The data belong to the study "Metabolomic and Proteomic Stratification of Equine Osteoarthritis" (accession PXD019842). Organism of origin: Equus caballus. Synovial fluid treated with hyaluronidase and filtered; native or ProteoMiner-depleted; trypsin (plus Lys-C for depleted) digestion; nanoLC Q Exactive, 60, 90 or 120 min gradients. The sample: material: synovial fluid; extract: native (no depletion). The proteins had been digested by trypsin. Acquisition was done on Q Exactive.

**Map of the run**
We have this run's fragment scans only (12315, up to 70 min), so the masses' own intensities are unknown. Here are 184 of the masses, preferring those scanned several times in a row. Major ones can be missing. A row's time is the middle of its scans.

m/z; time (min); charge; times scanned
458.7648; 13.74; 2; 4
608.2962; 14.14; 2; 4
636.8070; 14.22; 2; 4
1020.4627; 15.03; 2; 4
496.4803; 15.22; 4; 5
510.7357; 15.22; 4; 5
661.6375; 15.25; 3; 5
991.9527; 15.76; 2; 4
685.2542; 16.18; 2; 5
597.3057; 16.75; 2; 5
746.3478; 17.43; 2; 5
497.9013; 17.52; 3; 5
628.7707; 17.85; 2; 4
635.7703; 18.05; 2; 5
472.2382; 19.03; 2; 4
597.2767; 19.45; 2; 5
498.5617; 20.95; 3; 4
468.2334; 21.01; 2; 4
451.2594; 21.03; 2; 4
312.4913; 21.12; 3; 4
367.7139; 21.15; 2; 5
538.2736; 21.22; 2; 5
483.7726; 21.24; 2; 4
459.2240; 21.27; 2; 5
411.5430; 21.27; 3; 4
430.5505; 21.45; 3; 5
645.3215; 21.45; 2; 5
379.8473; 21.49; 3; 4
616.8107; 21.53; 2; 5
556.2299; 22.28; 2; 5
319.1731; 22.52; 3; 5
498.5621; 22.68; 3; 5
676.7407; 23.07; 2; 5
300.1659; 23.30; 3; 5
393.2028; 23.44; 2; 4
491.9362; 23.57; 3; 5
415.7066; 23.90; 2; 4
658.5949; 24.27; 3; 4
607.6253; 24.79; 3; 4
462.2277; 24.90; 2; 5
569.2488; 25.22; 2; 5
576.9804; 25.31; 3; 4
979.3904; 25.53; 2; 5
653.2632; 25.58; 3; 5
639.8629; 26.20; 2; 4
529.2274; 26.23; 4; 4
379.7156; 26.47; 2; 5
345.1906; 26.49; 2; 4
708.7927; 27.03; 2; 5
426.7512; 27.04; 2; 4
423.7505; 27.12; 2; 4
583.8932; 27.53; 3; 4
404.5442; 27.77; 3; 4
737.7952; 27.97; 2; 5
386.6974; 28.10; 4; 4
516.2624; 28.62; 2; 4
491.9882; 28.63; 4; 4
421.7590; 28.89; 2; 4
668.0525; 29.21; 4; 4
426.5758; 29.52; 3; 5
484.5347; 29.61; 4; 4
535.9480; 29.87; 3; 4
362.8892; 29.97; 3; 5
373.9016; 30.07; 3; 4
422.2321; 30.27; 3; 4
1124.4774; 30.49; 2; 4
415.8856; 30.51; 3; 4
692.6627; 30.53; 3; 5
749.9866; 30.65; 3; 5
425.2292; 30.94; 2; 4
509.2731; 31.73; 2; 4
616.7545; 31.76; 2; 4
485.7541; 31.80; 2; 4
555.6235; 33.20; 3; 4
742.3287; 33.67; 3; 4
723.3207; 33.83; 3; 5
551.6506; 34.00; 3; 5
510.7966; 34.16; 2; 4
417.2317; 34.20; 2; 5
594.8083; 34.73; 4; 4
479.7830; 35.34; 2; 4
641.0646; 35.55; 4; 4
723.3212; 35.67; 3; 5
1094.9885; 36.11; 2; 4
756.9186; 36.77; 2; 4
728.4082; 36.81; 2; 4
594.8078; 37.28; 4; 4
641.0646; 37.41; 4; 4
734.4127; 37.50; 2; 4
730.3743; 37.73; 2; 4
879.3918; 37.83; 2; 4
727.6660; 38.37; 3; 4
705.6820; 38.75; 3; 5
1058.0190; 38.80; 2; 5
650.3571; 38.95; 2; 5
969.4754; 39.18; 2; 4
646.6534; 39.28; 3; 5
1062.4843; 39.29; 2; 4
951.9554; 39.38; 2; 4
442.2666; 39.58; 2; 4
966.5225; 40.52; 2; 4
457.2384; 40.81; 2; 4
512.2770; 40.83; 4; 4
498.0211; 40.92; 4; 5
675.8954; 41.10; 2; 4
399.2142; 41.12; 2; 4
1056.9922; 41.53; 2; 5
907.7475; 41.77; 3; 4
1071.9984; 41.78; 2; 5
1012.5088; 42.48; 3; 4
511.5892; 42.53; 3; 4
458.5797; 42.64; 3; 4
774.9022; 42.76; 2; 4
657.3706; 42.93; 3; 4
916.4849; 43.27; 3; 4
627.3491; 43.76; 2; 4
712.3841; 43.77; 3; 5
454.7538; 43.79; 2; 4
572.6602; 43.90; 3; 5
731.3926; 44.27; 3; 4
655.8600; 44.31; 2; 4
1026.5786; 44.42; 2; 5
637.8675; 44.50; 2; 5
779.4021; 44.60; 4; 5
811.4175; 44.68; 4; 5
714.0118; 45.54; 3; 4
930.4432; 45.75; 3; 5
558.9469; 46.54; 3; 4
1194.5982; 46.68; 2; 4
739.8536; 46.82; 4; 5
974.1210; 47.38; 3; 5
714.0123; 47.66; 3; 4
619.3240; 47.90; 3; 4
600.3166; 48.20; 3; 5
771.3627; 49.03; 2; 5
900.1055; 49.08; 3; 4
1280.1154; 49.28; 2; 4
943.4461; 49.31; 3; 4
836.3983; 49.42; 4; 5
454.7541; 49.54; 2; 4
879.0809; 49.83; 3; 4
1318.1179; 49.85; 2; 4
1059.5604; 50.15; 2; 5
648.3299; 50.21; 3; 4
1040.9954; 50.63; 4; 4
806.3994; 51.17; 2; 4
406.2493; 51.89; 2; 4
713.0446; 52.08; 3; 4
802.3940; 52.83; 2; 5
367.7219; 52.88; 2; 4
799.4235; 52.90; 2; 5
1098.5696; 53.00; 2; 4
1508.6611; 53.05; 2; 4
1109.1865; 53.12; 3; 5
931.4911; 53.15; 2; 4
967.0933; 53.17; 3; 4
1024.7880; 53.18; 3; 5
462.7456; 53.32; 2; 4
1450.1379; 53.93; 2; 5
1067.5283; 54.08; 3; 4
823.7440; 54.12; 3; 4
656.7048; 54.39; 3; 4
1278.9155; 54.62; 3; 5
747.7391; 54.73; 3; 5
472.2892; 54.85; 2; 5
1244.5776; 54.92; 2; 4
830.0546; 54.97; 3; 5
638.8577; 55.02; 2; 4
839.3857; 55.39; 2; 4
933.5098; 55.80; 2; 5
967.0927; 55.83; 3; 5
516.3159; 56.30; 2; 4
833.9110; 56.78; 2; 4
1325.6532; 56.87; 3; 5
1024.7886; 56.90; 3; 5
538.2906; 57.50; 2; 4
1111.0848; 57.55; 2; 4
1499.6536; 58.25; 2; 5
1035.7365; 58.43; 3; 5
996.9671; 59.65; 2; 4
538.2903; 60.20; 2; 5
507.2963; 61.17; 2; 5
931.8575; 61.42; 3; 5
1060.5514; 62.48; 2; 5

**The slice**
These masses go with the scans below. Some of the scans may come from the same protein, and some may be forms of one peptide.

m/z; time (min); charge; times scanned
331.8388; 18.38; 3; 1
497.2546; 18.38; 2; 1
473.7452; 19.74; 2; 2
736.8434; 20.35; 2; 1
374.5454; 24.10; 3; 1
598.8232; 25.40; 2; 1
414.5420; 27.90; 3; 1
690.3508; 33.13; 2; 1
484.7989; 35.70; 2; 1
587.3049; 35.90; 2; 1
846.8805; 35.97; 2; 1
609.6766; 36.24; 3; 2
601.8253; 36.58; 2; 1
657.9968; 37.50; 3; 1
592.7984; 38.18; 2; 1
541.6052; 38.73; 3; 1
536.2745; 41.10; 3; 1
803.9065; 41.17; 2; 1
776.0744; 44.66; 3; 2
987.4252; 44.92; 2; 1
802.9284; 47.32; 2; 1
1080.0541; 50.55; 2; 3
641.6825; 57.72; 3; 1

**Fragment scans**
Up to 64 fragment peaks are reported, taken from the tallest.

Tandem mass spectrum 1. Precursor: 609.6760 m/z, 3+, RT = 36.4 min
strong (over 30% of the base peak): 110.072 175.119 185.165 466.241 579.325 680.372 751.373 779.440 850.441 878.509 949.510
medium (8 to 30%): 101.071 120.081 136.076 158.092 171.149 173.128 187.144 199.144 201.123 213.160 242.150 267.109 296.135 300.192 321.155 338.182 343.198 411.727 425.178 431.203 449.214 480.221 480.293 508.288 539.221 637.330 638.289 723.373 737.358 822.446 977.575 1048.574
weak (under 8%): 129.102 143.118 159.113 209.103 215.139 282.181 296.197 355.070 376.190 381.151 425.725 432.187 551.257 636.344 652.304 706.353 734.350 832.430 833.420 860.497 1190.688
Fragment assignments:
- y(5), 680.372
- b(8), 850.441
- y(6), 779.440
- y(7), 878.509
- b(7), 751.373
- b(9), 949.510
- y(1), 175.119
- y(4), 579.325
- imm(H), 110.072
- a(2), 185.165
- y(3), 466.241
- internal VV-CO, 171.149
- internal TI-CO, 187.144
- a(8), 822.446
- y(1)-NH3, 158.092
- internal VV, 199.144
- b(6), 637.330
- y(2), 338.182
- y(2)-NH3, 321.155
- b(2), 213.160
- a(5), 480.293
- internal LS-CO, 173.128
- b(5), 508.288
- imm(Y), 136.076
- internal HE, 267.109
- imm(Q), 101.071
- b(3), 300.192
- internal SAHE, 425.178
- internal SAH, 296.135
- internal LS, 201.123
- y(8), 977.575
- b(10), 1048.574
- y(3)-NH3, 449.214
- internal IQ, 242.150
- internal TIQ, 343.198
- a(7), 723.373
- internal HENV, 480.221
- internal TI, 215.139
- b(8)-NH3, 833.420
- internal HEN, 381.151
- b(8)-H2O, 832.430
- b(8)^2, 425.725
- b(7)-NH3, 734.350
- b(3)-H2O, 282.181
- b(7)^2, 376.190
- y(10), 1190.688
- internal AH, 209.103
- y(7)-H2O, 860.497
Proposed sequence: VLSAHENVVVVTIQYR
Match confidence: 99%

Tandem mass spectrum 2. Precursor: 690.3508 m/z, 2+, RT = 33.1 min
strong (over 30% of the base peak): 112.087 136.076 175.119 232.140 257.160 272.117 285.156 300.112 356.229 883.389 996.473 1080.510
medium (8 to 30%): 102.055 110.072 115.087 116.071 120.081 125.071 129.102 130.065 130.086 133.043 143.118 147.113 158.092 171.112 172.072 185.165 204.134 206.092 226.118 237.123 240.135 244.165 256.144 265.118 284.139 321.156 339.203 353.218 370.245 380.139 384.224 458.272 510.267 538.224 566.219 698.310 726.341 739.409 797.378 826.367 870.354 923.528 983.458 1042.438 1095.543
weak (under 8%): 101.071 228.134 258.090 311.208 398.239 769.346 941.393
Fragment assignments:
- y(9), 883.389
- y(2), 232.140
- a(4), 257.160
- imm(Y), 136.076
- y(1), 175.119
- y(10), 996.473
- b(4), 285.156
- imm(R-NH3), 112.087
- a(5), 356.229
- y(1)-NH3, 158.092
- y(8), 826.367
- b(5), 384.224
- y(11), 1095.543
- b(3), 172.072
- y(6), 698.310
- y(7), 769.346
- internal GGL, 228.134
Proposed sequence: GGGLVLGGASTYDGR
Match confidence: 99%

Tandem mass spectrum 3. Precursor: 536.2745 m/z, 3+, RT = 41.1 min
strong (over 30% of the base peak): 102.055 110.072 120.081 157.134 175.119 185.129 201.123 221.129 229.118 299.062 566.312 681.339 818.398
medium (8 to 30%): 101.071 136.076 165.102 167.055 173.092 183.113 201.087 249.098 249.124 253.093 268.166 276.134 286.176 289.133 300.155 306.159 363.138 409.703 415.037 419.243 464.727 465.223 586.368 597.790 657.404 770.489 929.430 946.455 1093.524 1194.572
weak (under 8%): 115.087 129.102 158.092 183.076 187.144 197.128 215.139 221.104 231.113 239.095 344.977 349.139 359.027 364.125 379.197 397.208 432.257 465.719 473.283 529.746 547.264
Fragment assignments:
- a(2), 201.123
- imm(H), 110.072
- b(2), 229.118
- y(6), 818.398
- imm(F), 120.081
- y(4), 566.312
- y(1), 175.119
- y(5), 681.339
- internal AL-CO, 157.134
- imm(E), 102.055
- internal TF-CO, 221.129
- internal AL, 185.129
- y(7), 946.455
- y(8), 1093.524
- internal EA, 201.087
- imm(Q), 101.071
- internal ALT-H2O, 268.166
- y(6)^2, 409.703
- y(9), 1194.572
- y(7)-NH3^2, 465.223
- internal HD, 253.093
- internal ALT, 286.176
- b(3), 300.155
- internal EA-CO, 173.092
- y(7)-NH3, 929.430
- y(2), 306.159
- y(7)-H2O^2, 464.727
- y(9)^2, 597.790
- y(3), 419.243
- internal TF, 249.124
- y(2)-NH3, 289.133
- internal FQ, 276.134
- internal LT, 215.139
- y(1)-NH3, 158.092
- internal LT-CO, 187.144
- internal LT-H2O, 197.128
- y(8)^2, 547.264
- internal EA-H2O, 183.076
- internal TF-H2O, 231.113
Proposed sequence: VEALTFQHDFLMR
Match confidence: 99%
Another precursor seems to contribute: LPC(+57.02)SENHLALALNR [z=3] - y(4) 473.283, y(5) 586.368, y(6) 657.404, y(7) 770.489

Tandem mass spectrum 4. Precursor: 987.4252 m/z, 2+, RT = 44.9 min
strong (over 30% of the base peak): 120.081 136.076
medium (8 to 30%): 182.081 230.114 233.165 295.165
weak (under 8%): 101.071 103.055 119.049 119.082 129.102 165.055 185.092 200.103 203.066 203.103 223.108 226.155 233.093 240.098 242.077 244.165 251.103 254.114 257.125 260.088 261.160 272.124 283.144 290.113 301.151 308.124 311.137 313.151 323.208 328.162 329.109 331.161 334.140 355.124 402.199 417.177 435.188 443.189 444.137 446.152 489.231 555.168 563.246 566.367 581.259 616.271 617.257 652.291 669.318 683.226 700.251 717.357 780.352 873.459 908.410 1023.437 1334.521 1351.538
Fragment assignments:
- imm(Y), 136.076
- imm(F), 120.081
- internal FL-CO, 233.165
- y(2), 295.165
- y(1), 182.081
- internal TQ, 230.114
- internal YF, 311.137
- internal FL, 261.160
- internal YF-CO, 283.144
- b(3)-H2O, 334.140
- b(2), 251.103
- imm(Q), 101.071
- b(13)-H2O, 1351.538
- a(2), 223.108
- internal QA, 200.103
- b(4)-H2O, 435.188
- internal TT-H2O, 185.092
- b(6), 652.291
- b(7), 780.352
- internal QAQ, 328.162
- b(5), 581.259
- b(2)-H2O, 233.093
- internal SDG, 260.088
- internal QQ, 257.125
- b(8), 908.410
- internal SDG-H2O, 242.077
- internal TTQ, 331.161
- internal TTQ-H2O, 313.151
- internal TT, 203.103
- internal TQA, 301.151
- b(5)-H2O, 563.246
- internal DS, 203.066
- internal QDSD, 446.152
- internal AQQD, 443.189
- internal GSY-H2O, 290.113
- b(9), 1023.437
- internal TTQA, 402.199
- internal GSY, 308.124
Proposed sequence: YSTTQAQQDSDGSYFLY
Match confidence: 99%

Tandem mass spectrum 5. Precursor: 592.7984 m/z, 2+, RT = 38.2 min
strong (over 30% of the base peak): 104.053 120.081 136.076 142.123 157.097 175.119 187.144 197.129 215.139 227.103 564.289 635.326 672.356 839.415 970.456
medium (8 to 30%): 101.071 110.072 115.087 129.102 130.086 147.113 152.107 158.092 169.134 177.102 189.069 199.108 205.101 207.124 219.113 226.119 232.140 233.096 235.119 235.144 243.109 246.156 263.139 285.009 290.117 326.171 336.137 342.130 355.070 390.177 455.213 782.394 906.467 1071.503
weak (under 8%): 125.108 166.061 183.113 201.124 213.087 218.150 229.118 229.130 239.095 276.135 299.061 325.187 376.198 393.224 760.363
Fragment assignments:
- y(8), 839.415
- y(6), 635.326
- a(2), 187.144
- y(9), 970.456
- imm(M), 104.053
- imm(F), 120.081
- b(2), 215.139
- y(1), 175.119
- b(2)-H2O, 197.129
- y(5), 564.289
- internal TM-CO, 205.101
- y(7), 782.394
- y(10), 1071.503
- internal TMG, 290.117
- internal MG, 189.069
- internal TM, 233.096
- internal MGF, 336.137
- internal FA, 219.113
- y(1)-NH3, 158.092
- internal AGN, 243.109
- internal FAGN, 390.177
- y(2), 246.156
- internal GFA, 276.135
- y(3)-NH3, 376.198
- y(2)-NH3, 229.130
- y(3), 393.224
Proposed sequence: ITMGFAGNFAR
Match confidence: 99%

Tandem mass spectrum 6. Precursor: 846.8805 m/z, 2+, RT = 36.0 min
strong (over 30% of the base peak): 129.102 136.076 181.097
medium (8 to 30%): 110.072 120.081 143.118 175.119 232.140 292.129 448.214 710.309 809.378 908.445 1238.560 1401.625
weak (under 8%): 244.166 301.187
Fragment assignments:
- imm(Y), 136.076
- b(2), 292.129
- y(4), 448.214
- y(12), 1401.625
- y(2), 232.140
- imm(F), 120.081
- y(7), 809.378
- y(1), 175.119
- y(8), 908.445
- y(6), 710.309
- y(11), 1238.560
Proposed sequence: YQYNTDVVFDSEGR
Match confidence: 99%

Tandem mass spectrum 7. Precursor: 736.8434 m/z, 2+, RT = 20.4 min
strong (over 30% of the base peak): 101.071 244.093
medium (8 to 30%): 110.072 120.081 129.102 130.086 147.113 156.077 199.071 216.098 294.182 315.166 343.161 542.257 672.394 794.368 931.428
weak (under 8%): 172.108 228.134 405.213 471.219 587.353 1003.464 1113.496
Fragment assignments:
- b(2), 244.093
- a(1), 101.071
- b(3), 343.161
- y(1)-H2O, 129.102
- imm(F), 120.081
- y(1), 147.113
- a(2), 216.098
- y(2), 294.182
- y(7), 794.368
- y(8), 931.428
- y(1)-NH3, 130.086
- imm(H), 110.072
- b(5), 542.257
- a(3), 315.166
- internal VQ, 228.134
- y(3)-H2O, 405.213
- b(4), 471.219
- y(10)-NH3, 1113.496
Proposed sequence: (+57.02)-ADVQAHGEGQEFK
Match confidence: 75%
Competing matches: other - 25%

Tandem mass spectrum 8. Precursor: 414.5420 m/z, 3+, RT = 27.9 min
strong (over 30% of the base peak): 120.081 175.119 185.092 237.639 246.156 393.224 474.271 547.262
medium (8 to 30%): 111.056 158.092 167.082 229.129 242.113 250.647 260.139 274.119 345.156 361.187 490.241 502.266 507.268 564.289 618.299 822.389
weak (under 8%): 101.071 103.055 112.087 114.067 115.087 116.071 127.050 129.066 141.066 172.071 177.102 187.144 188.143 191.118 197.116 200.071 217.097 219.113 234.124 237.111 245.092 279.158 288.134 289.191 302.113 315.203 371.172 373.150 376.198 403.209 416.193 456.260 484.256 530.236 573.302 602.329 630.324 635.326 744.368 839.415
Compared with scan 5, the neutral mass is about 57.02 Da heavier. Recurring here: scan 5's y(1), y(2), y(3), y(5), y(6) and y(8).
Fragment assignments:
- imm(F), 120.081
- y(2), 246.156
- y(1), 175.119
- y(5)-NH3, 547.262
- y(3), 393.224
- y(1)-NH3, 158.092
- y(6)-NH3, 618.299
- y(4)-NH3, 490.241
- y(5), 564.289
- y(2)-NH3, 229.129
- y(4), 507.268
- y(8)-NH3, 822.389
- y(6), 635.326
- y(3)^2, 197.116
- imm(R-NH3), 112.087
- internal FA-CO, 191.118
- internal FA, 219.113
- internal AG-CO, 101.071
- y(8), 839.415
- internal GN, 172.071
- internal AG, 129.066
- y(3)-NH3, 376.198
Proposed sequence: (+57.02)-ITMGFAGNFAR
Match confidence: 75%
Competing matches: other - 25%

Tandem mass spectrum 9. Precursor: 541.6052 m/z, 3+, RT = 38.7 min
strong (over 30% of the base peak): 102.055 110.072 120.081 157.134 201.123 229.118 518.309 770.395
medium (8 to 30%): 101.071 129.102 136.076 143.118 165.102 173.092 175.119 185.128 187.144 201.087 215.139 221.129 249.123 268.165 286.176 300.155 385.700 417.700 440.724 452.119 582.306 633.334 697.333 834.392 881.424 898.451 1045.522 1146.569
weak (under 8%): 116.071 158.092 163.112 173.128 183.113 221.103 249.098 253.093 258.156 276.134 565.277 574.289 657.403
Against scan 3, the neutral mass is about 15.99 Da heavier. The peaks in common include that scan's b(2), b(3) and y(1). Moved by the same mass, divided by the ion's charge: that scan's y(4) to 582.306, y(5) to 697.333, y(6) to 834.392, y(6)^2 to 417.700.
Fragment assignments:
- a(2), 201.123
- imm(F), 120.081
- b(2), 229.118
- imm(H), 110.072
- imm(E), 102.055
- y(6)-CH4SO, 770.395
- internal AL-CO, 157.134
- y(4)-CH4SO, 518.309
- internal TF-CO, 221.129
- y(1), 175.119
- y(5)-CH4SO, 633.334
- y(7)-CH4SO, 898.451
- internal AL, 185.128
- imm(Q), 101.071
- y(9)-CH4SO, 1146.569
- internal ALT-H2O, 268.165
- internal EA, 201.087
- y(8)-CH4SO, 1045.522
- internal TF, 249.123
- internal ALT, 286.176
- internal EA-CO, 173.092
- y(6), 834.392
- y(4), 582.306
- y(5), 697.333
- b(3), 300.155
- y(6)-CH4SO^2, 385.700
- internal LT, 215.139
- internal LT-CO, 187.144
- y(6)^2, 417.700
- y(4)-NH3, 565.277
- y(1)-NH3, 158.092
- internal FQ, 276.134
- y(2)-CH4SO, 258.156
- internal HD, 253.093
Proposed sequence: VEALTFQHDFLM(+15.99)R
Match confidence: 99%

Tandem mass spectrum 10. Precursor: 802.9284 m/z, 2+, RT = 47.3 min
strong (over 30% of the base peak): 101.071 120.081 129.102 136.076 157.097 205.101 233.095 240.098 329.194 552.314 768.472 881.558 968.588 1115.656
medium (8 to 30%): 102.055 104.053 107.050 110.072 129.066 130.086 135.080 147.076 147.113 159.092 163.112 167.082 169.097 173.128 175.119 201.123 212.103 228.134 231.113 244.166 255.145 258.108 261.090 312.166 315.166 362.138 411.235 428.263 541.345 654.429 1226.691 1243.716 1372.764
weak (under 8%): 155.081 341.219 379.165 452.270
Fragment assignments:
- internal VG, 157.097
- a(2), 205.101
- y(9), 968.588
- imm(F), 120.081
- y(10), 1115.656
- b(2), 233.095
- y(7), 768.472
- y(3), 329.194
- internal EQ-H2O, 240.098
- internal VG-CO, 129.102
- y(8), 881.558
- imm(Q), 101.071
- internal EQ, 258.108
- y(11), 1243.716
- y(4), 428.263
- y(5), 541.345
- b(3), 362.138
- y(12), 1372.764
- imm(E), 102.055
- internal SI, 201.123
- y(2)-NH3, 255.145
- y(11)-NH3, 1226.691
- y(1), 175.119
- y(3)-NH3, 312.166
- internal ME, 261.090
- y(6), 654.429
- internal IN, 228.134
- internal SIN, 315.166
- imm(M), 104.053
- y(4)-NH3, 411.235
- internal SI-CO, 173.128
- internal GP, 155.081
- internal INL, 341.219
Proposed sequence: TMEQFSINLIVGPR
Match confidence: 99%

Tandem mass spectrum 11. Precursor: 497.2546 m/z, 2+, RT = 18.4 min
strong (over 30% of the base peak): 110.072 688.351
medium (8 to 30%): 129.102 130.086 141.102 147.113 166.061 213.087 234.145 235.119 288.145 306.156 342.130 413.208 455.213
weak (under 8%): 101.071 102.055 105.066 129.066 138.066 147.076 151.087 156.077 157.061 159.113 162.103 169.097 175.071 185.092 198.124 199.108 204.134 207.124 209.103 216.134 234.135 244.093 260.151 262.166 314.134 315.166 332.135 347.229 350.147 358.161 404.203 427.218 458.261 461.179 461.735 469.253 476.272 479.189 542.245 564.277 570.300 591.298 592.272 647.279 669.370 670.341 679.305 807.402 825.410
Fragment assignments:
- imm(H), 110.072
- y(6), 688.351
- internal PH, 235.119
- y(1)-H2O, 129.102
- internal PDE, 342.130
- y(1), 147.113
- b(3)-H2O, 288.145
- y(1)-NH3, 130.086
- y(2), 234.145
- a(2), 141.102
- b(3), 306.156
- y(7)^2, 413.208
- internal PDEL, 455.213
- internal PD, 213.087
- y(4), 476.272
- b(2), 169.097
- internal PH-CO, 207.124
- y(2)-H2O, 216.134
- y(7)-H2O^2, 404.203
- y(3), 347.229
- imm(E), 102.055
- y(7), 825.410
- internal HPDE, 479.189
- y(5), 591.298
- internal PDELS, 542.245
- b(6), 647.279
- internal DEL, 358.161
- y(7)-H2O, 807.402
- b(2)-H2O, 151.087
- y(6)-H2O, 670.341
- y(4)-H2O, 458.261
- internal PD-CO, 185.092
- y(8)^2, 461.735
- internal HPD, 350.147
Proposed sequence: APHPDELSK
Match confidence: 99%

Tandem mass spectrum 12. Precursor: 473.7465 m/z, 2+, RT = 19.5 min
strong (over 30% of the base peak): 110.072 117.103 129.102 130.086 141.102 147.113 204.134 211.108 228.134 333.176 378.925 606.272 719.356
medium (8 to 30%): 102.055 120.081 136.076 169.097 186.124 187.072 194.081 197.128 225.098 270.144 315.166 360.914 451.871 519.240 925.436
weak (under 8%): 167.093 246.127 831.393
Fragment assignments:
- b(2), 228.134
- y(5), 606.272
- y(1)-H2O, 129.102
- y(6), 719.356
- y(2), 333.176
- y(1)-NH3, 130.086
- b(2)-NH3, 211.108
- y(1), 147.113
- y(2)-H2O, 315.166
- y(4), 519.240
- imm(E), 102.055
Proposed sequence: VQLSGEE(+57.02)K
Match confidence: 75%
Competing matches: other - 25%

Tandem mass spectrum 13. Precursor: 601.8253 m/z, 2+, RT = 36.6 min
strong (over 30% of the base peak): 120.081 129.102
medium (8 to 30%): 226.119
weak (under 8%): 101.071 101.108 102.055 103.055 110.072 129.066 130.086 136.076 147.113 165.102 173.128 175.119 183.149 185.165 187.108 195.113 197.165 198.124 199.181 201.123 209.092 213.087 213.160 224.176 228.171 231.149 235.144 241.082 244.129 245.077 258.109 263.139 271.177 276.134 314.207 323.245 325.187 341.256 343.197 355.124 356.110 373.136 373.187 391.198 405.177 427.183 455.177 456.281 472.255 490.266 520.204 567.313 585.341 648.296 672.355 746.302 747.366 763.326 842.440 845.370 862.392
Fragment assignments: nothing assigned
Proposed sequence: unassigned

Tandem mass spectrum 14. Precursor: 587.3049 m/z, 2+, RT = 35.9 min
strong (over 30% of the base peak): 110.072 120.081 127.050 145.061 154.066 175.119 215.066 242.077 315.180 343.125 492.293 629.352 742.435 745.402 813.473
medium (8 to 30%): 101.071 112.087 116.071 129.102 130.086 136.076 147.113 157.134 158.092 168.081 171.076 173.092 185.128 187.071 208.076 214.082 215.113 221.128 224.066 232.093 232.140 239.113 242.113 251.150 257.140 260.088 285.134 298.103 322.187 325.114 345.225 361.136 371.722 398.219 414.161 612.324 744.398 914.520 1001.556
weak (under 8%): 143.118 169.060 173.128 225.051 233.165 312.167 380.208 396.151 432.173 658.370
Fragment assignments:
- imm(H), 110.072
- y(5), 629.352
- y(4), 492.293
- imm(F), 120.081
- y(5)^2, 315.180
- y(1), 175.119
- y(6), 742.435
- b(3)-H2O, 343.125
- y(7), 813.473
- b(2)-H2O, 242.077
- a(1), 145.061
- y(8), 914.520
- y(3), 345.225
- y(2), 232.140
- b(4)-H2O, 414.161
- internal HF, 285.134
- a(2), 232.093
- b(2), 260.088
- internal AL-CO, 157.134
- internal LHF, 398.219
- internal LH, 251.150
- y(5)-NH3, 612.324
- internal ALH, 322.187
- y(1)-NH3, 158.092
- y(6)^2, 371.722
- internal HF-CO, 257.140
- internal TA, 173.092
- y(2)-NH3, 215.113
- b(3), 361.136
- imm(R-NH3), 112.087
- y(9), 1001.556
- internal AL, 185.128
- b(4), 432.173
Proposed sequence: (+57.02)-DSTALHFLGR
Match confidence: 80%
Competing matches: D(+57.02)STALHFLGR - 5%

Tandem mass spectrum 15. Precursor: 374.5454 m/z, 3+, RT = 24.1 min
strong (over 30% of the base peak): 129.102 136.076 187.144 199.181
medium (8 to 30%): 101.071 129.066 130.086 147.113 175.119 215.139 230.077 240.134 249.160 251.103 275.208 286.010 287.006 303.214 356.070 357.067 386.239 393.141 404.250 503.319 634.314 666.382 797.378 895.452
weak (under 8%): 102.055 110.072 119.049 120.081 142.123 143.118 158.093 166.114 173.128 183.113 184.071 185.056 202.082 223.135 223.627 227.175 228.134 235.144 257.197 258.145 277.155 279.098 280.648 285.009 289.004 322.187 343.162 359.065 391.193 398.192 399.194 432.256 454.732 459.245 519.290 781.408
Fragment assignments:
- imm(Y), 136.076
- y(1)-H2O, 129.102
- a(2), 199.181
- y(2), 275.208
- y(1), 147.113
- y(3)-H2O, 386.239
- internal NDY, 393.141
- y(5), 666.382
- y(1)-NH3, 130.086
- y(3), 404.250
- y(4), 503.319
- y(7), 895.452
- b(2), 227.175
- y(6), 781.408
- imm(E), 102.055
- y(2)-H2O, 257.197
- internal IND, 343.162
Proposed sequence: LINDYVEKK
Match confidence: 99%

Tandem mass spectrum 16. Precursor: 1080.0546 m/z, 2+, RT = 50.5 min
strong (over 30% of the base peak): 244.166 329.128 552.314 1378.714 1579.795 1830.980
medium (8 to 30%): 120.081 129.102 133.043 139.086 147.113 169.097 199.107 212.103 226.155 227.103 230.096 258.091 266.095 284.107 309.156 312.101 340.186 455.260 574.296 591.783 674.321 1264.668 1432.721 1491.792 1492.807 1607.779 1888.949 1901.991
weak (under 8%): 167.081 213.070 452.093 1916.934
Fragment assignments: nothing assigned
Proposed sequence: unknown

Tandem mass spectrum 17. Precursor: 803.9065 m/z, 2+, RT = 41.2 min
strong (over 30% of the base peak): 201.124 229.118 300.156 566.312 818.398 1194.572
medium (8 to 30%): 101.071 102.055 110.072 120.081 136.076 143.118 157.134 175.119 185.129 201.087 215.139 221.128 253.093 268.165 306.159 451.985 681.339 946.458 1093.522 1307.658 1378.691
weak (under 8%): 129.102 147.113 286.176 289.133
Same neutral mass as scan 3, in a different charge state and at about the same time. The peaks in common include that scan's y(1), y(2), y(4), y(5), y(6), y(7), y(8) and y(9).
Fragment assignments:
- b(2), 229.118
- b(3), 300.156
- a(2), 201.124
- y(4), 566.312
- y(9), 1194.572
- y(6), 818.398
- y(1), 175.119
- y(8), 1093.522
- imm(F), 120.081
- imm(H), 110.072
- y(5), 681.339
- y(7), 946.458
- imm(E), 102.055
- imm(Q), 101.071
- internal EA, 201.087
- internal ALT-H2O, 268.165
- y(10), 1307.658
- internal AL-CO, 157.134
- internal LT, 215.139
- y(2), 306.159
- y(11), 1378.691
- internal HD, 253.093
- internal AL, 185.129
- internal ALT, 286.176
- y(2)-NH3, 289.133
Proposed sequence: VEALTFQHDFLMR
Match confidence: 99%

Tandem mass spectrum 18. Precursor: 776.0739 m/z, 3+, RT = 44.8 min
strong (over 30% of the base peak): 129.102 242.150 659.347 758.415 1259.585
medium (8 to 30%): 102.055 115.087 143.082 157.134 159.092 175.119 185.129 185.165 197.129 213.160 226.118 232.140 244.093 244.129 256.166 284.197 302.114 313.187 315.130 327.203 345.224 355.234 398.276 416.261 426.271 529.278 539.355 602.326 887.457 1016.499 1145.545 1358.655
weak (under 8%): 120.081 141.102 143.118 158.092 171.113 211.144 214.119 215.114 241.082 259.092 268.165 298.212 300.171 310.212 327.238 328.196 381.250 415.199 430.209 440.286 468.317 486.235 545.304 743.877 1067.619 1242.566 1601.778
Fragment assignments:
- y(7), 659.347
- b(3), 242.150
- y(8), 758.415
- y(12), 1259.585
- imm(W), 159.092
- b(2), 143.082
- y(4), 416.261
- b(5), 426.271
- y(6), 602.326
- y(9), 887.457
- b(4), 355.234
- internal LA, 185.129
- y(10), 1016.499
- y(13), 1358.655
- y(1), 175.119
- y(2), 232.140
- internal AVL, 284.197
- imm(E), 102.055
- a(2), 115.087
- internal NE, 244.093
- internal DK, 244.129
- a(5), 398.276
- y(11), 1145.545
- internal GGEA, 315.130
- internal LA-CO, 157.134
- b(6), 539.355
- internal VL, 213.160
- internal VL-CO, 185.165
- internal WD, 302.114
- y(3), 345.224
- internal WDKV, 529.278
- internal WDK, 430.209
- a(4), 327.238
- internal VN, 214.119
- y(1)-NH3, 158.092
- b(10), 1067.619
- y(2)-NH3, 215.114
- internal EE-H2O, 241.082
- internal AV, 171.113
- y(12)-NH3, 1242.566
- internal LW, 300.171
- internal LAL, 298.212
- internal EE, 259.092
- y(14)^2, 743.877
- internal LWD, 415.199
- internal AV-CO, 143.118
- y(5), 545.304
- y(3)-NH3, 328.196
- internal ALWD, 486.235
- y(15), 1601.778
Proposed sequence: AAVLALWDKVNEEEVGGEALGR
Match confidence: 99%

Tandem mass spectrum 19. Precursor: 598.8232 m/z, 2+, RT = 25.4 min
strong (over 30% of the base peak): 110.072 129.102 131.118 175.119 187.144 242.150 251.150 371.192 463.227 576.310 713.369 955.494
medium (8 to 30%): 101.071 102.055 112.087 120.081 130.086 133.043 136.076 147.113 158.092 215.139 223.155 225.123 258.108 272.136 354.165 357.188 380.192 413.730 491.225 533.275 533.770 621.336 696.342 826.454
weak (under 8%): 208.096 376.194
Fragment assignments:
- imm(H), 110.072
- y(5), 576.310
- b(2), 242.150
- y(6), 713.369
- y(4), 463.227
- b(3), 371.192
- y(8), 955.494
- y(1), 175.119
- internal LH, 251.150
- imm(Q), 101.071
- b(2)-NH3, 225.123
- y(6)^2, 357.188
- y(7), 826.454
- internal LH-CO, 223.155
- y(9)-H2O^2, 533.275
- internal ELH, 380.192
- internal QE, 258.108
- y(9)-NH3^2, 533.770
- y(1)-NH3, 158.092
- imm(E), 102.055
- y(7)^2, 413.730
- y(6)-NH3, 696.342
- imm(R-NH3), 112.087
- b(3)-NH3, 354.165
- y(2)-NH3, 272.136
- b(5), 621.336
- y(3), 376.194
Proposed sequence: LQELHLSSNR
Match confidence: 99%

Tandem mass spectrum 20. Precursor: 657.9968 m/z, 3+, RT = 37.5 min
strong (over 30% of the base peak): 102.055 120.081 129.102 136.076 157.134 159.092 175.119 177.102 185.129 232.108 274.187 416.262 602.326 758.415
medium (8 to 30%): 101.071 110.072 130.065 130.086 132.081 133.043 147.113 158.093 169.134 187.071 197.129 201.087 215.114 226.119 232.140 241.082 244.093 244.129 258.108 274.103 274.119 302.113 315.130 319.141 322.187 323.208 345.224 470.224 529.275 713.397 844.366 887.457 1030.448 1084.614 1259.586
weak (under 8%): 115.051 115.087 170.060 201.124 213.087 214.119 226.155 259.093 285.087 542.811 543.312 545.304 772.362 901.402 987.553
Compared with scan 18, the neutral mass is about 354.23 Da lighter. The peaks in common include scan 18's y(2), y(3), y(4), y(5), y(6), y(8), y(9) and y(12). Shifted by that mass: that scan's b(6) to 185.129 (b(2) here), b(10) to 713.397 (b(6) here).
Fragment assignments:
- a(2), 157.134
- imm(W), 159.092
- imm(E), 102.055
- y(1), 175.119
- y(8), 758.415
- y(6), 602.326
- y(4), 416.262
- b(2), 185.129
- y(2), 232.140
- y(9), 887.457
- internal GGE, 244.093
- internal GGEA, 315.130
- y(12), 1259.586
- y(2)-NH3, 215.114
- y(3), 345.224
- b(6), 713.397
- y(1)-NH3, 158.093
- internal WDKV, 529.275
- internal GEA, 258.108
- y(5), 545.304
- internal VGG, 214.119
Proposed sequence: ALWDKVNEEEVGGEALGR
Match confidence: 99%

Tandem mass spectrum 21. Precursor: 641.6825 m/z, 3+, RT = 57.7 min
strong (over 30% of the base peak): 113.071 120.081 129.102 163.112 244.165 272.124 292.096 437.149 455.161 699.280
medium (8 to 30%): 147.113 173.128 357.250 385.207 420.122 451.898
Fragment assignments:
- y(2), 244.165
- imm(F), 120.081
- b(3), 455.161
- y(1)-H2O, 129.102
- internal VDG, 272.124
- b(5), 699.280
- b(3)-H2O, 437.149
- b(2), 292.096
- y(3), 357.250
- y(1), 147.113
- internal DGVL, 385.207
Proposed sequence: (+57.02)-M(+15.99)SYPFLATVVDGVLLPK
Match confidence: 40%
Competing matches: other - 60%

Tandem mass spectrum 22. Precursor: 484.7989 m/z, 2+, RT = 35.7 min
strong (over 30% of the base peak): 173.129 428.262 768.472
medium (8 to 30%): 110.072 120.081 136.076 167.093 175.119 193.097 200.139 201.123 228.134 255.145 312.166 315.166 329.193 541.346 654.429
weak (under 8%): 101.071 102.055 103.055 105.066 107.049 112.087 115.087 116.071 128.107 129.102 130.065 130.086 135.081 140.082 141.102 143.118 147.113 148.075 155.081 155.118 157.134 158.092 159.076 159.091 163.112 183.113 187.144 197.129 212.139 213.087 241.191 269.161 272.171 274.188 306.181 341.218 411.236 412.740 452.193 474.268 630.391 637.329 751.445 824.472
Against scan 10, the neutral mass is about 636.26 Da lighter. The peaks in common include that scan's y(1), y(3), y(4), y(5), y(6) and y(7).
Fragment assignments:
- a(2), 173.129
- y(7), 768.472
- y(4), 428.262
- y(5), 541.346
- b(2), 201.123
- b(3), 315.166
- y(1), 175.119
- internal IN, 228.134
- internal IN-CO, 200.139
- y(3)-NH3, 312.166
- y(3), 329.193
- y(6), 654.429
- y(2)-NH3, 255.145
- b(2)-H2O, 183.113
- y(4)-NH3, 411.236
- internal INL, 341.218
- y(7)-NH3, 751.445
- y(1)-NH3, 158.092
- internal GP, 155.081
- imm(R-NH3), 112.087
- y(2), 272.171
Proposed sequence: SINLIVGPR
Match confidence: 99%

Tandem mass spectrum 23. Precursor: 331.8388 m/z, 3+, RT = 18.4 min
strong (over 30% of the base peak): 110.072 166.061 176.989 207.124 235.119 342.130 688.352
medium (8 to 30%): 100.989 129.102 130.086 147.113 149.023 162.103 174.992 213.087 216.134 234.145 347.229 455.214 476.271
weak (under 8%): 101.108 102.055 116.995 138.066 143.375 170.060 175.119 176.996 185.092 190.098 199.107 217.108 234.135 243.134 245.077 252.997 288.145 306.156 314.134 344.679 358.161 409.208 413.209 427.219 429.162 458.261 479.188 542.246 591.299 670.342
The same neutral mass as scan 11, at another charge and at about the same time. Shared peaks include that scan's b(3), y(1), y(2), y(3), y(4), y(5), y(6) and y(7)^2.
Fragment assignments:
- imm(H), 110.072
- internal PDE, 342.130
- y(6), 688.352
- y(1)-H2O, 129.102
- y(2), 234.145
- y(1)-NH3, 130.086
- y(1), 147.113
- internal PDEL, 455.214
- y(3), 347.229
- y(2)-H2O, 216.134
- y(4), 476.271
- y(7)^2, 413.209
- y(5), 591.299
- b(3)-H2O, 288.145
- y(4)-H2O, 458.261
- b(3), 306.156
- y(6)-H2O, 670.342
- imm(E), 102.055
- internal PDELS, 542.246
- internal DEL, 358.161
- internal HPDE, 479.188
- y(6)^2, 344.679
- imm(K), 101.108
Proposed sequence: APHPDELSK
Match confidence: 99%

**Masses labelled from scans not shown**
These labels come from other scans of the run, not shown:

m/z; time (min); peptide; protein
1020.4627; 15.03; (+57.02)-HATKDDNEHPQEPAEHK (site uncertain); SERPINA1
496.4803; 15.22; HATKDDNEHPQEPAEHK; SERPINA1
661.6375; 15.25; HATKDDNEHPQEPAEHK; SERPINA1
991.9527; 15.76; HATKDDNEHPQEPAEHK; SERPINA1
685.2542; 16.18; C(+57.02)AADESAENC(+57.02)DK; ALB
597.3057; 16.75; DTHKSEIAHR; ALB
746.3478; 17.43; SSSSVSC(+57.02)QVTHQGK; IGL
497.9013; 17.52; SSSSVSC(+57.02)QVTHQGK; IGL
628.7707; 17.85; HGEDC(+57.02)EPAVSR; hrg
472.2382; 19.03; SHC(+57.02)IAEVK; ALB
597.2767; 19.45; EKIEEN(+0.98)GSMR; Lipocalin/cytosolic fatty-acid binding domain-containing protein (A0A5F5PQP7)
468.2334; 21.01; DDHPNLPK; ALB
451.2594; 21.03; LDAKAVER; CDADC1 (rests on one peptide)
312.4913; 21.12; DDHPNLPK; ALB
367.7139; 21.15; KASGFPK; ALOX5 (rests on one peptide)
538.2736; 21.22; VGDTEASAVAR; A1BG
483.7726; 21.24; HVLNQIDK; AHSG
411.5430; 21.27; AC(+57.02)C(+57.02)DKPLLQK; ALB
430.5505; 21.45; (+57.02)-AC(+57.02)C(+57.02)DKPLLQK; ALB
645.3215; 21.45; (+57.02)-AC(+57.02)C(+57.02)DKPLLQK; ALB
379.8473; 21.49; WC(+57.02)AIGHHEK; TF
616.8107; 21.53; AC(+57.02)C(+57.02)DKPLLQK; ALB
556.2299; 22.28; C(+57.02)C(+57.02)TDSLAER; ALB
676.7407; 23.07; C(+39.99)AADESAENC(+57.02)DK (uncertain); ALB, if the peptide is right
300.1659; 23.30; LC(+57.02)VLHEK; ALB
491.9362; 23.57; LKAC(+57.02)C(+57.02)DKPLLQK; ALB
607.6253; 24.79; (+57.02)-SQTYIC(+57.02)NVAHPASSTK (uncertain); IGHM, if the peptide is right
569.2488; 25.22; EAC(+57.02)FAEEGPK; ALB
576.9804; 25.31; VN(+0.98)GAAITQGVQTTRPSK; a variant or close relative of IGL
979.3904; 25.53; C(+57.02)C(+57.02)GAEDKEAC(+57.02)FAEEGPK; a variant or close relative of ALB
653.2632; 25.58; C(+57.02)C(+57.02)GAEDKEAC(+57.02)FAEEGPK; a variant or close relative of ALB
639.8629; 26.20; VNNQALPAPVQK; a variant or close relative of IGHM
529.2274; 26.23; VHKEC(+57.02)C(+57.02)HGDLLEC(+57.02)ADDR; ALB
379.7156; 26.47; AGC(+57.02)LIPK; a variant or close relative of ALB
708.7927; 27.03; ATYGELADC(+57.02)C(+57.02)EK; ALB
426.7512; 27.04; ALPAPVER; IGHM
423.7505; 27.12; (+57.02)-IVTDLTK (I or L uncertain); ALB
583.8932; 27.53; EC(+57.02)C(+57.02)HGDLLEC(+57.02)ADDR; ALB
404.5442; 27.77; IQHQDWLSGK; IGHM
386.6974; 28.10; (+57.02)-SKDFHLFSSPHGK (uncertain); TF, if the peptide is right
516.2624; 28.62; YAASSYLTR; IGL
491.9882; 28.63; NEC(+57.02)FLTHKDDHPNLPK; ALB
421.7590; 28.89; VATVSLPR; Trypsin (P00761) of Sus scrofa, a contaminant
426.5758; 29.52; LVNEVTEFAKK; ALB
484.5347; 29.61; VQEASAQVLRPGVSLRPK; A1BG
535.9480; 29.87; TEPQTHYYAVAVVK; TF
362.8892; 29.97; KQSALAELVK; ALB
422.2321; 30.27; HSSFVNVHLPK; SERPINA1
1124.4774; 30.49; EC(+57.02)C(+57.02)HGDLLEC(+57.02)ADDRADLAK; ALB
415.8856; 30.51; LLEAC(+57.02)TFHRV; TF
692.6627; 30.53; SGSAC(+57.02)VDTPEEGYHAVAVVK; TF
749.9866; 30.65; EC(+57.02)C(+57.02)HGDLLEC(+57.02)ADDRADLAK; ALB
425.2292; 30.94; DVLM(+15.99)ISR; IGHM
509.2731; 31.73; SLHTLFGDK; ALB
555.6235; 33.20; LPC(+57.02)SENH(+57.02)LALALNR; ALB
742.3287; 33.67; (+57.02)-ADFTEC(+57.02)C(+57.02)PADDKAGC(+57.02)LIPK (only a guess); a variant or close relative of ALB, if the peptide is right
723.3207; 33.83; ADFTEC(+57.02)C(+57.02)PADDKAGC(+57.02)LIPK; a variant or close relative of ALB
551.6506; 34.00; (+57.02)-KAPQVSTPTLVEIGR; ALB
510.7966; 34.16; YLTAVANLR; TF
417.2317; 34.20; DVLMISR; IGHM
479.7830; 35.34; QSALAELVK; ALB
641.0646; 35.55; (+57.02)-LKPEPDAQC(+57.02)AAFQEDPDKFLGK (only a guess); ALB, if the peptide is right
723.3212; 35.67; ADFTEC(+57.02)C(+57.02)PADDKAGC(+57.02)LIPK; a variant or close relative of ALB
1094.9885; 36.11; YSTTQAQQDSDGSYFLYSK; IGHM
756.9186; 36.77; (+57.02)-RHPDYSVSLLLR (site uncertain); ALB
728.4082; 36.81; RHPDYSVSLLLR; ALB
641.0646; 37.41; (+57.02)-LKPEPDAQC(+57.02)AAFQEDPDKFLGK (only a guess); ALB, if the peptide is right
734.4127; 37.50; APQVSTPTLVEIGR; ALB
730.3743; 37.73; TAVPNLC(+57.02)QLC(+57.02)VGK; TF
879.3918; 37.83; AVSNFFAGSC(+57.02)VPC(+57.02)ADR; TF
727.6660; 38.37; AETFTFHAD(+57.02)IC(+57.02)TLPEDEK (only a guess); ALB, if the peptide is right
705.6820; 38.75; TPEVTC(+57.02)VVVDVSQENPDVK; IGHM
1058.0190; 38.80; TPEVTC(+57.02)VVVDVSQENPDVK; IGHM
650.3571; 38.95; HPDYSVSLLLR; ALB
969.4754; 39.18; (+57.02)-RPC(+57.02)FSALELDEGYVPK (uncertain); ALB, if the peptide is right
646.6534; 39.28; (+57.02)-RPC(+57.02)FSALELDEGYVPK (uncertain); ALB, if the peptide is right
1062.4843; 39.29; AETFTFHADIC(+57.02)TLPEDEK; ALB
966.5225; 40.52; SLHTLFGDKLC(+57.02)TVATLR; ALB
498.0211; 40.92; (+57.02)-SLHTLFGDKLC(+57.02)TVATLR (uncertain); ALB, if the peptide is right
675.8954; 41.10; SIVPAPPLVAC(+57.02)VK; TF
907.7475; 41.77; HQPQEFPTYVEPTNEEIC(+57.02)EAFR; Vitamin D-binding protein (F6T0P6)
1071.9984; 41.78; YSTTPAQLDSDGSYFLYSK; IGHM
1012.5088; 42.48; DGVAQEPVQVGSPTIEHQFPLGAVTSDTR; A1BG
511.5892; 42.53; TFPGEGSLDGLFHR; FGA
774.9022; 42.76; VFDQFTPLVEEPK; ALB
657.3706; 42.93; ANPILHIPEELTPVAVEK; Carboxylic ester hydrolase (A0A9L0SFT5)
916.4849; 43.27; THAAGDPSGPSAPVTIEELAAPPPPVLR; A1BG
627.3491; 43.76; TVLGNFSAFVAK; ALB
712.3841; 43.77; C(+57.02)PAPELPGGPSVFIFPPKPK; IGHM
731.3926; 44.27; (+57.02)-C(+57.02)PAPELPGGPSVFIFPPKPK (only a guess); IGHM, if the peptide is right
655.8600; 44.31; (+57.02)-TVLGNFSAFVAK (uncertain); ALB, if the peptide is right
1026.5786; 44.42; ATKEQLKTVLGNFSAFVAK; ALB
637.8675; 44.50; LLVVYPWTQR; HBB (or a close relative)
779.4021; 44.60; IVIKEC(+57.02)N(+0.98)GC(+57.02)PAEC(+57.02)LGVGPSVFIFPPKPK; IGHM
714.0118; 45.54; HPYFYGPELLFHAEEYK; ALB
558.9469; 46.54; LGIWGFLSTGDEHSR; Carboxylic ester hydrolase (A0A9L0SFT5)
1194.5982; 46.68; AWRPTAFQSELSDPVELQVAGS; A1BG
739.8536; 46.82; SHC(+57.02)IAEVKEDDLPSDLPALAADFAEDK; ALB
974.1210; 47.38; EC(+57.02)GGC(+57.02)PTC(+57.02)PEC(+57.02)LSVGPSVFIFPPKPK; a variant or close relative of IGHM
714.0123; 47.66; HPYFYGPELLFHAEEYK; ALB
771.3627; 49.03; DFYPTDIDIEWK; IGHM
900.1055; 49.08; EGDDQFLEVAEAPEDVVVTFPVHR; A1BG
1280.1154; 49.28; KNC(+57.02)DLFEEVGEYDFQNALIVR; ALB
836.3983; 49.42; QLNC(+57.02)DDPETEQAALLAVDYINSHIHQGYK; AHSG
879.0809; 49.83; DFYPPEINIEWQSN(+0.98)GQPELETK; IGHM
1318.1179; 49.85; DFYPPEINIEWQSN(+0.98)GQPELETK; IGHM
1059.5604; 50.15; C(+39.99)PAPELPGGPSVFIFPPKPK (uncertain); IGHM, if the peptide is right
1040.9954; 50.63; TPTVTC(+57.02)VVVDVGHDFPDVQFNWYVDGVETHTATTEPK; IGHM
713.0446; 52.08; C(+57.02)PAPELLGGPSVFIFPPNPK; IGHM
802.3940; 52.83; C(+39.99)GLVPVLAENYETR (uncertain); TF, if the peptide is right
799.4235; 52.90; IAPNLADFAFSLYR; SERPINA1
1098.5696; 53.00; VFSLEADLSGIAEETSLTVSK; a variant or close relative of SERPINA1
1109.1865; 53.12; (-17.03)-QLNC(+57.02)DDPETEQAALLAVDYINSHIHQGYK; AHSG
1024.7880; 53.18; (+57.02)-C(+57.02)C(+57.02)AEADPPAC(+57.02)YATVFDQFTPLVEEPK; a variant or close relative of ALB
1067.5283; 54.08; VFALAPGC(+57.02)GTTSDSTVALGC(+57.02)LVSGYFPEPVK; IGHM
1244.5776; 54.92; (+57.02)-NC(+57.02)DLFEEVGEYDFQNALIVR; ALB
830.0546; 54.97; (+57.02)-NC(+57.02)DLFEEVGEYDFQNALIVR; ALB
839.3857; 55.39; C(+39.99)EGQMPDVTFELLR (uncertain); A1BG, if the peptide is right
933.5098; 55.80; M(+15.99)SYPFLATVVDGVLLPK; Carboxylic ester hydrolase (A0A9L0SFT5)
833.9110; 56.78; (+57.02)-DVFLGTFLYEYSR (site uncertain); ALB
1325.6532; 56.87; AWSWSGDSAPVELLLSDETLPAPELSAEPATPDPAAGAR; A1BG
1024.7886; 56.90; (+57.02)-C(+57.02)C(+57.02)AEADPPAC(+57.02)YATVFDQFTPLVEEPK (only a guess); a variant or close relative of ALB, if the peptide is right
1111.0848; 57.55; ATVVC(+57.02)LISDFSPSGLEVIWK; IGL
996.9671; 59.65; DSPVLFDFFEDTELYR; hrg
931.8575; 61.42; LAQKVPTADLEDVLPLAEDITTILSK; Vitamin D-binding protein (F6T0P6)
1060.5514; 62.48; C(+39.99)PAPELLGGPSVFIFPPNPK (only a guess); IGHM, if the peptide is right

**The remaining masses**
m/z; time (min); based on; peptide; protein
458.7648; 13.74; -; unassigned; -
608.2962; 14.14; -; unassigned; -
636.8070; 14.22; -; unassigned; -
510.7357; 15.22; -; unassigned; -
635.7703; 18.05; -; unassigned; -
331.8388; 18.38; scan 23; APHPDELSK; IGHM
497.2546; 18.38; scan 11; APHPDELSK; IGHM
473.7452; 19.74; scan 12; VQLSGEE(+57.02)K (uncertain); HBB (or a close relative), if the peptide is right
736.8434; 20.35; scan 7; (+57.02)-ADVQAHGEGQEFK (uncertain); ITIH1, if the peptide is right
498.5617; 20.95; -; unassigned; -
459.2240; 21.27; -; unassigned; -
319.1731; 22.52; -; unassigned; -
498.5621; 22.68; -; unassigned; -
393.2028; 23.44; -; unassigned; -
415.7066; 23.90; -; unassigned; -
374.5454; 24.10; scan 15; LINDYVEKK; SERPINA3
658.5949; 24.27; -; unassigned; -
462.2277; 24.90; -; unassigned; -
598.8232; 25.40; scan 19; LQELHLSSNR; LRG1
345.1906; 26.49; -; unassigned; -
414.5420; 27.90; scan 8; (+57.02)-ITMGFAGNFAR (uncertain); Carboxylic ester hydrolase (A0A9L0SFT5), if the peptide is right
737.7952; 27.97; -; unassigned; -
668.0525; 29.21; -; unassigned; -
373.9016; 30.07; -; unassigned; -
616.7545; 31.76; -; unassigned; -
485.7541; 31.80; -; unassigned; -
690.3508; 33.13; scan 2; GGGLVLGGASTYDGR; Carboxylic ester hydrolase (A0A9L0SFT5)
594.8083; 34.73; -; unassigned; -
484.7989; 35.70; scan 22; SINLIVGPR; ITIH1
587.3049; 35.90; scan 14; (+57.02)-DSTALHFLGR (site uncertain); AGT
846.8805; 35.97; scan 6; YQYNTDVVFDSEGR; a variant or close relative of VNN1
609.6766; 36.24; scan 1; VLSAHENVVVVTIQYR; Carboxylic ester hydrolase (A0A9L0SFT5)
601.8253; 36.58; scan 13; unassigned; -
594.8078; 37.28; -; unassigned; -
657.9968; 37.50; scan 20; ALWDKVNEEEVGGEALGR; HBB (or a close relative)
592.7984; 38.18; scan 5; ITMGFAGNFAR; Carboxylic ester hydrolase (A0A9L0SFT5)
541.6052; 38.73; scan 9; VEALTFQHDFLM(+15.99)R; AGT
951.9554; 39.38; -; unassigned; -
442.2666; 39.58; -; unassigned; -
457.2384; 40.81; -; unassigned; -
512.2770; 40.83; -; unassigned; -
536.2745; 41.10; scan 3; VEALTFQHDFLMR; AGT
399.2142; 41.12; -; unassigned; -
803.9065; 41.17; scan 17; VEALTFQHDFLMR; AGT
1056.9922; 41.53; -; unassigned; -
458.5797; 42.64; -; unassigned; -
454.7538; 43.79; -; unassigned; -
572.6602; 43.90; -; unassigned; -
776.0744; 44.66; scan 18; AAVLALWDKVNEEEVGGEALGR; HBB (or a close relative)
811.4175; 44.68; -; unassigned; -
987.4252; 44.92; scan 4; YSTTQAQQDSDGSYFLY; IGHM
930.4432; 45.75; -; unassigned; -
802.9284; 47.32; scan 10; TMEQFSINLIVGPR; ITIH1
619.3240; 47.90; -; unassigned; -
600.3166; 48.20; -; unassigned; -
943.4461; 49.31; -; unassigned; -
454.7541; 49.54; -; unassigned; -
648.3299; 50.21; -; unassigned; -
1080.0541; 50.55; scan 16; unassigned; -
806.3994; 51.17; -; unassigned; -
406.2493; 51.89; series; probably a PEG-type polymer or detergent, one of a series with steps of C2H4O; -
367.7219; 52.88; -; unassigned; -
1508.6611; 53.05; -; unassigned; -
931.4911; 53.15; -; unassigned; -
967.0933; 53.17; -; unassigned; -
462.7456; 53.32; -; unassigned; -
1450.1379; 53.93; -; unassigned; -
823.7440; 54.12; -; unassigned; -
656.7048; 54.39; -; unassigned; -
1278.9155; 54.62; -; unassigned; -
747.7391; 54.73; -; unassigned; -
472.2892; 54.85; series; probably a PEG-type polymer or detergent, one of a series with steps of C2H4O; -
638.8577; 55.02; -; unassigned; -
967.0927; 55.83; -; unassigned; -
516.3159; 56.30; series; probably a PEG-type polymer or detergent, one of a series with steps of C2H4O; -
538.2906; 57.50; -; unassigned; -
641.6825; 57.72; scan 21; (+57.02)-M(+15.99)SYPFLATVVDGVLLPK (only a guess); Carboxylic ester hydrolase (A0A9L0SFT5), if the peptide is right
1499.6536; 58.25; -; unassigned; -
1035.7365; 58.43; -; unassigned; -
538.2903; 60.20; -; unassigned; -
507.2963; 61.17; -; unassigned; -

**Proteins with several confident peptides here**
- Scans 1, 2 and 5: 3 peptides of Carboxylic ester hydrolase (LOC100050685, A0A9L0SFT5). These scans cover residues 142-172 and 481-491 of its 550 residues. Scans 8 and 21 may belong here too.
- Scans 3, 9, 14 and 17: 2 peptides of Angiotensinogen (AGT, F6W4R2). These scans cover residues 372-384 and 482-491 of its 499 residues.
- Scans 4, 11 and 23: 2 peptides of Immunoglobulin heavy constant mu (IGHM, A0A3Q2I9S7). These scans cover residues 268-276 and 309-325 of its 453 residues.
- Scans 10 and 22: 2 peptides of Inter-alpha-trypsin inhibitor heavy chain H1 (ITIH1, A0A9L0S1S1). These scans cover residues 141-154 of its 908 residues. Scan 7 may belong here too.
- Scans 18 and 20: 2 peptides of Hemoglobin subunit beta (HBB, P02062). These scans cover residues 9-30 of its 146 residues. Scan 12 may belong here too.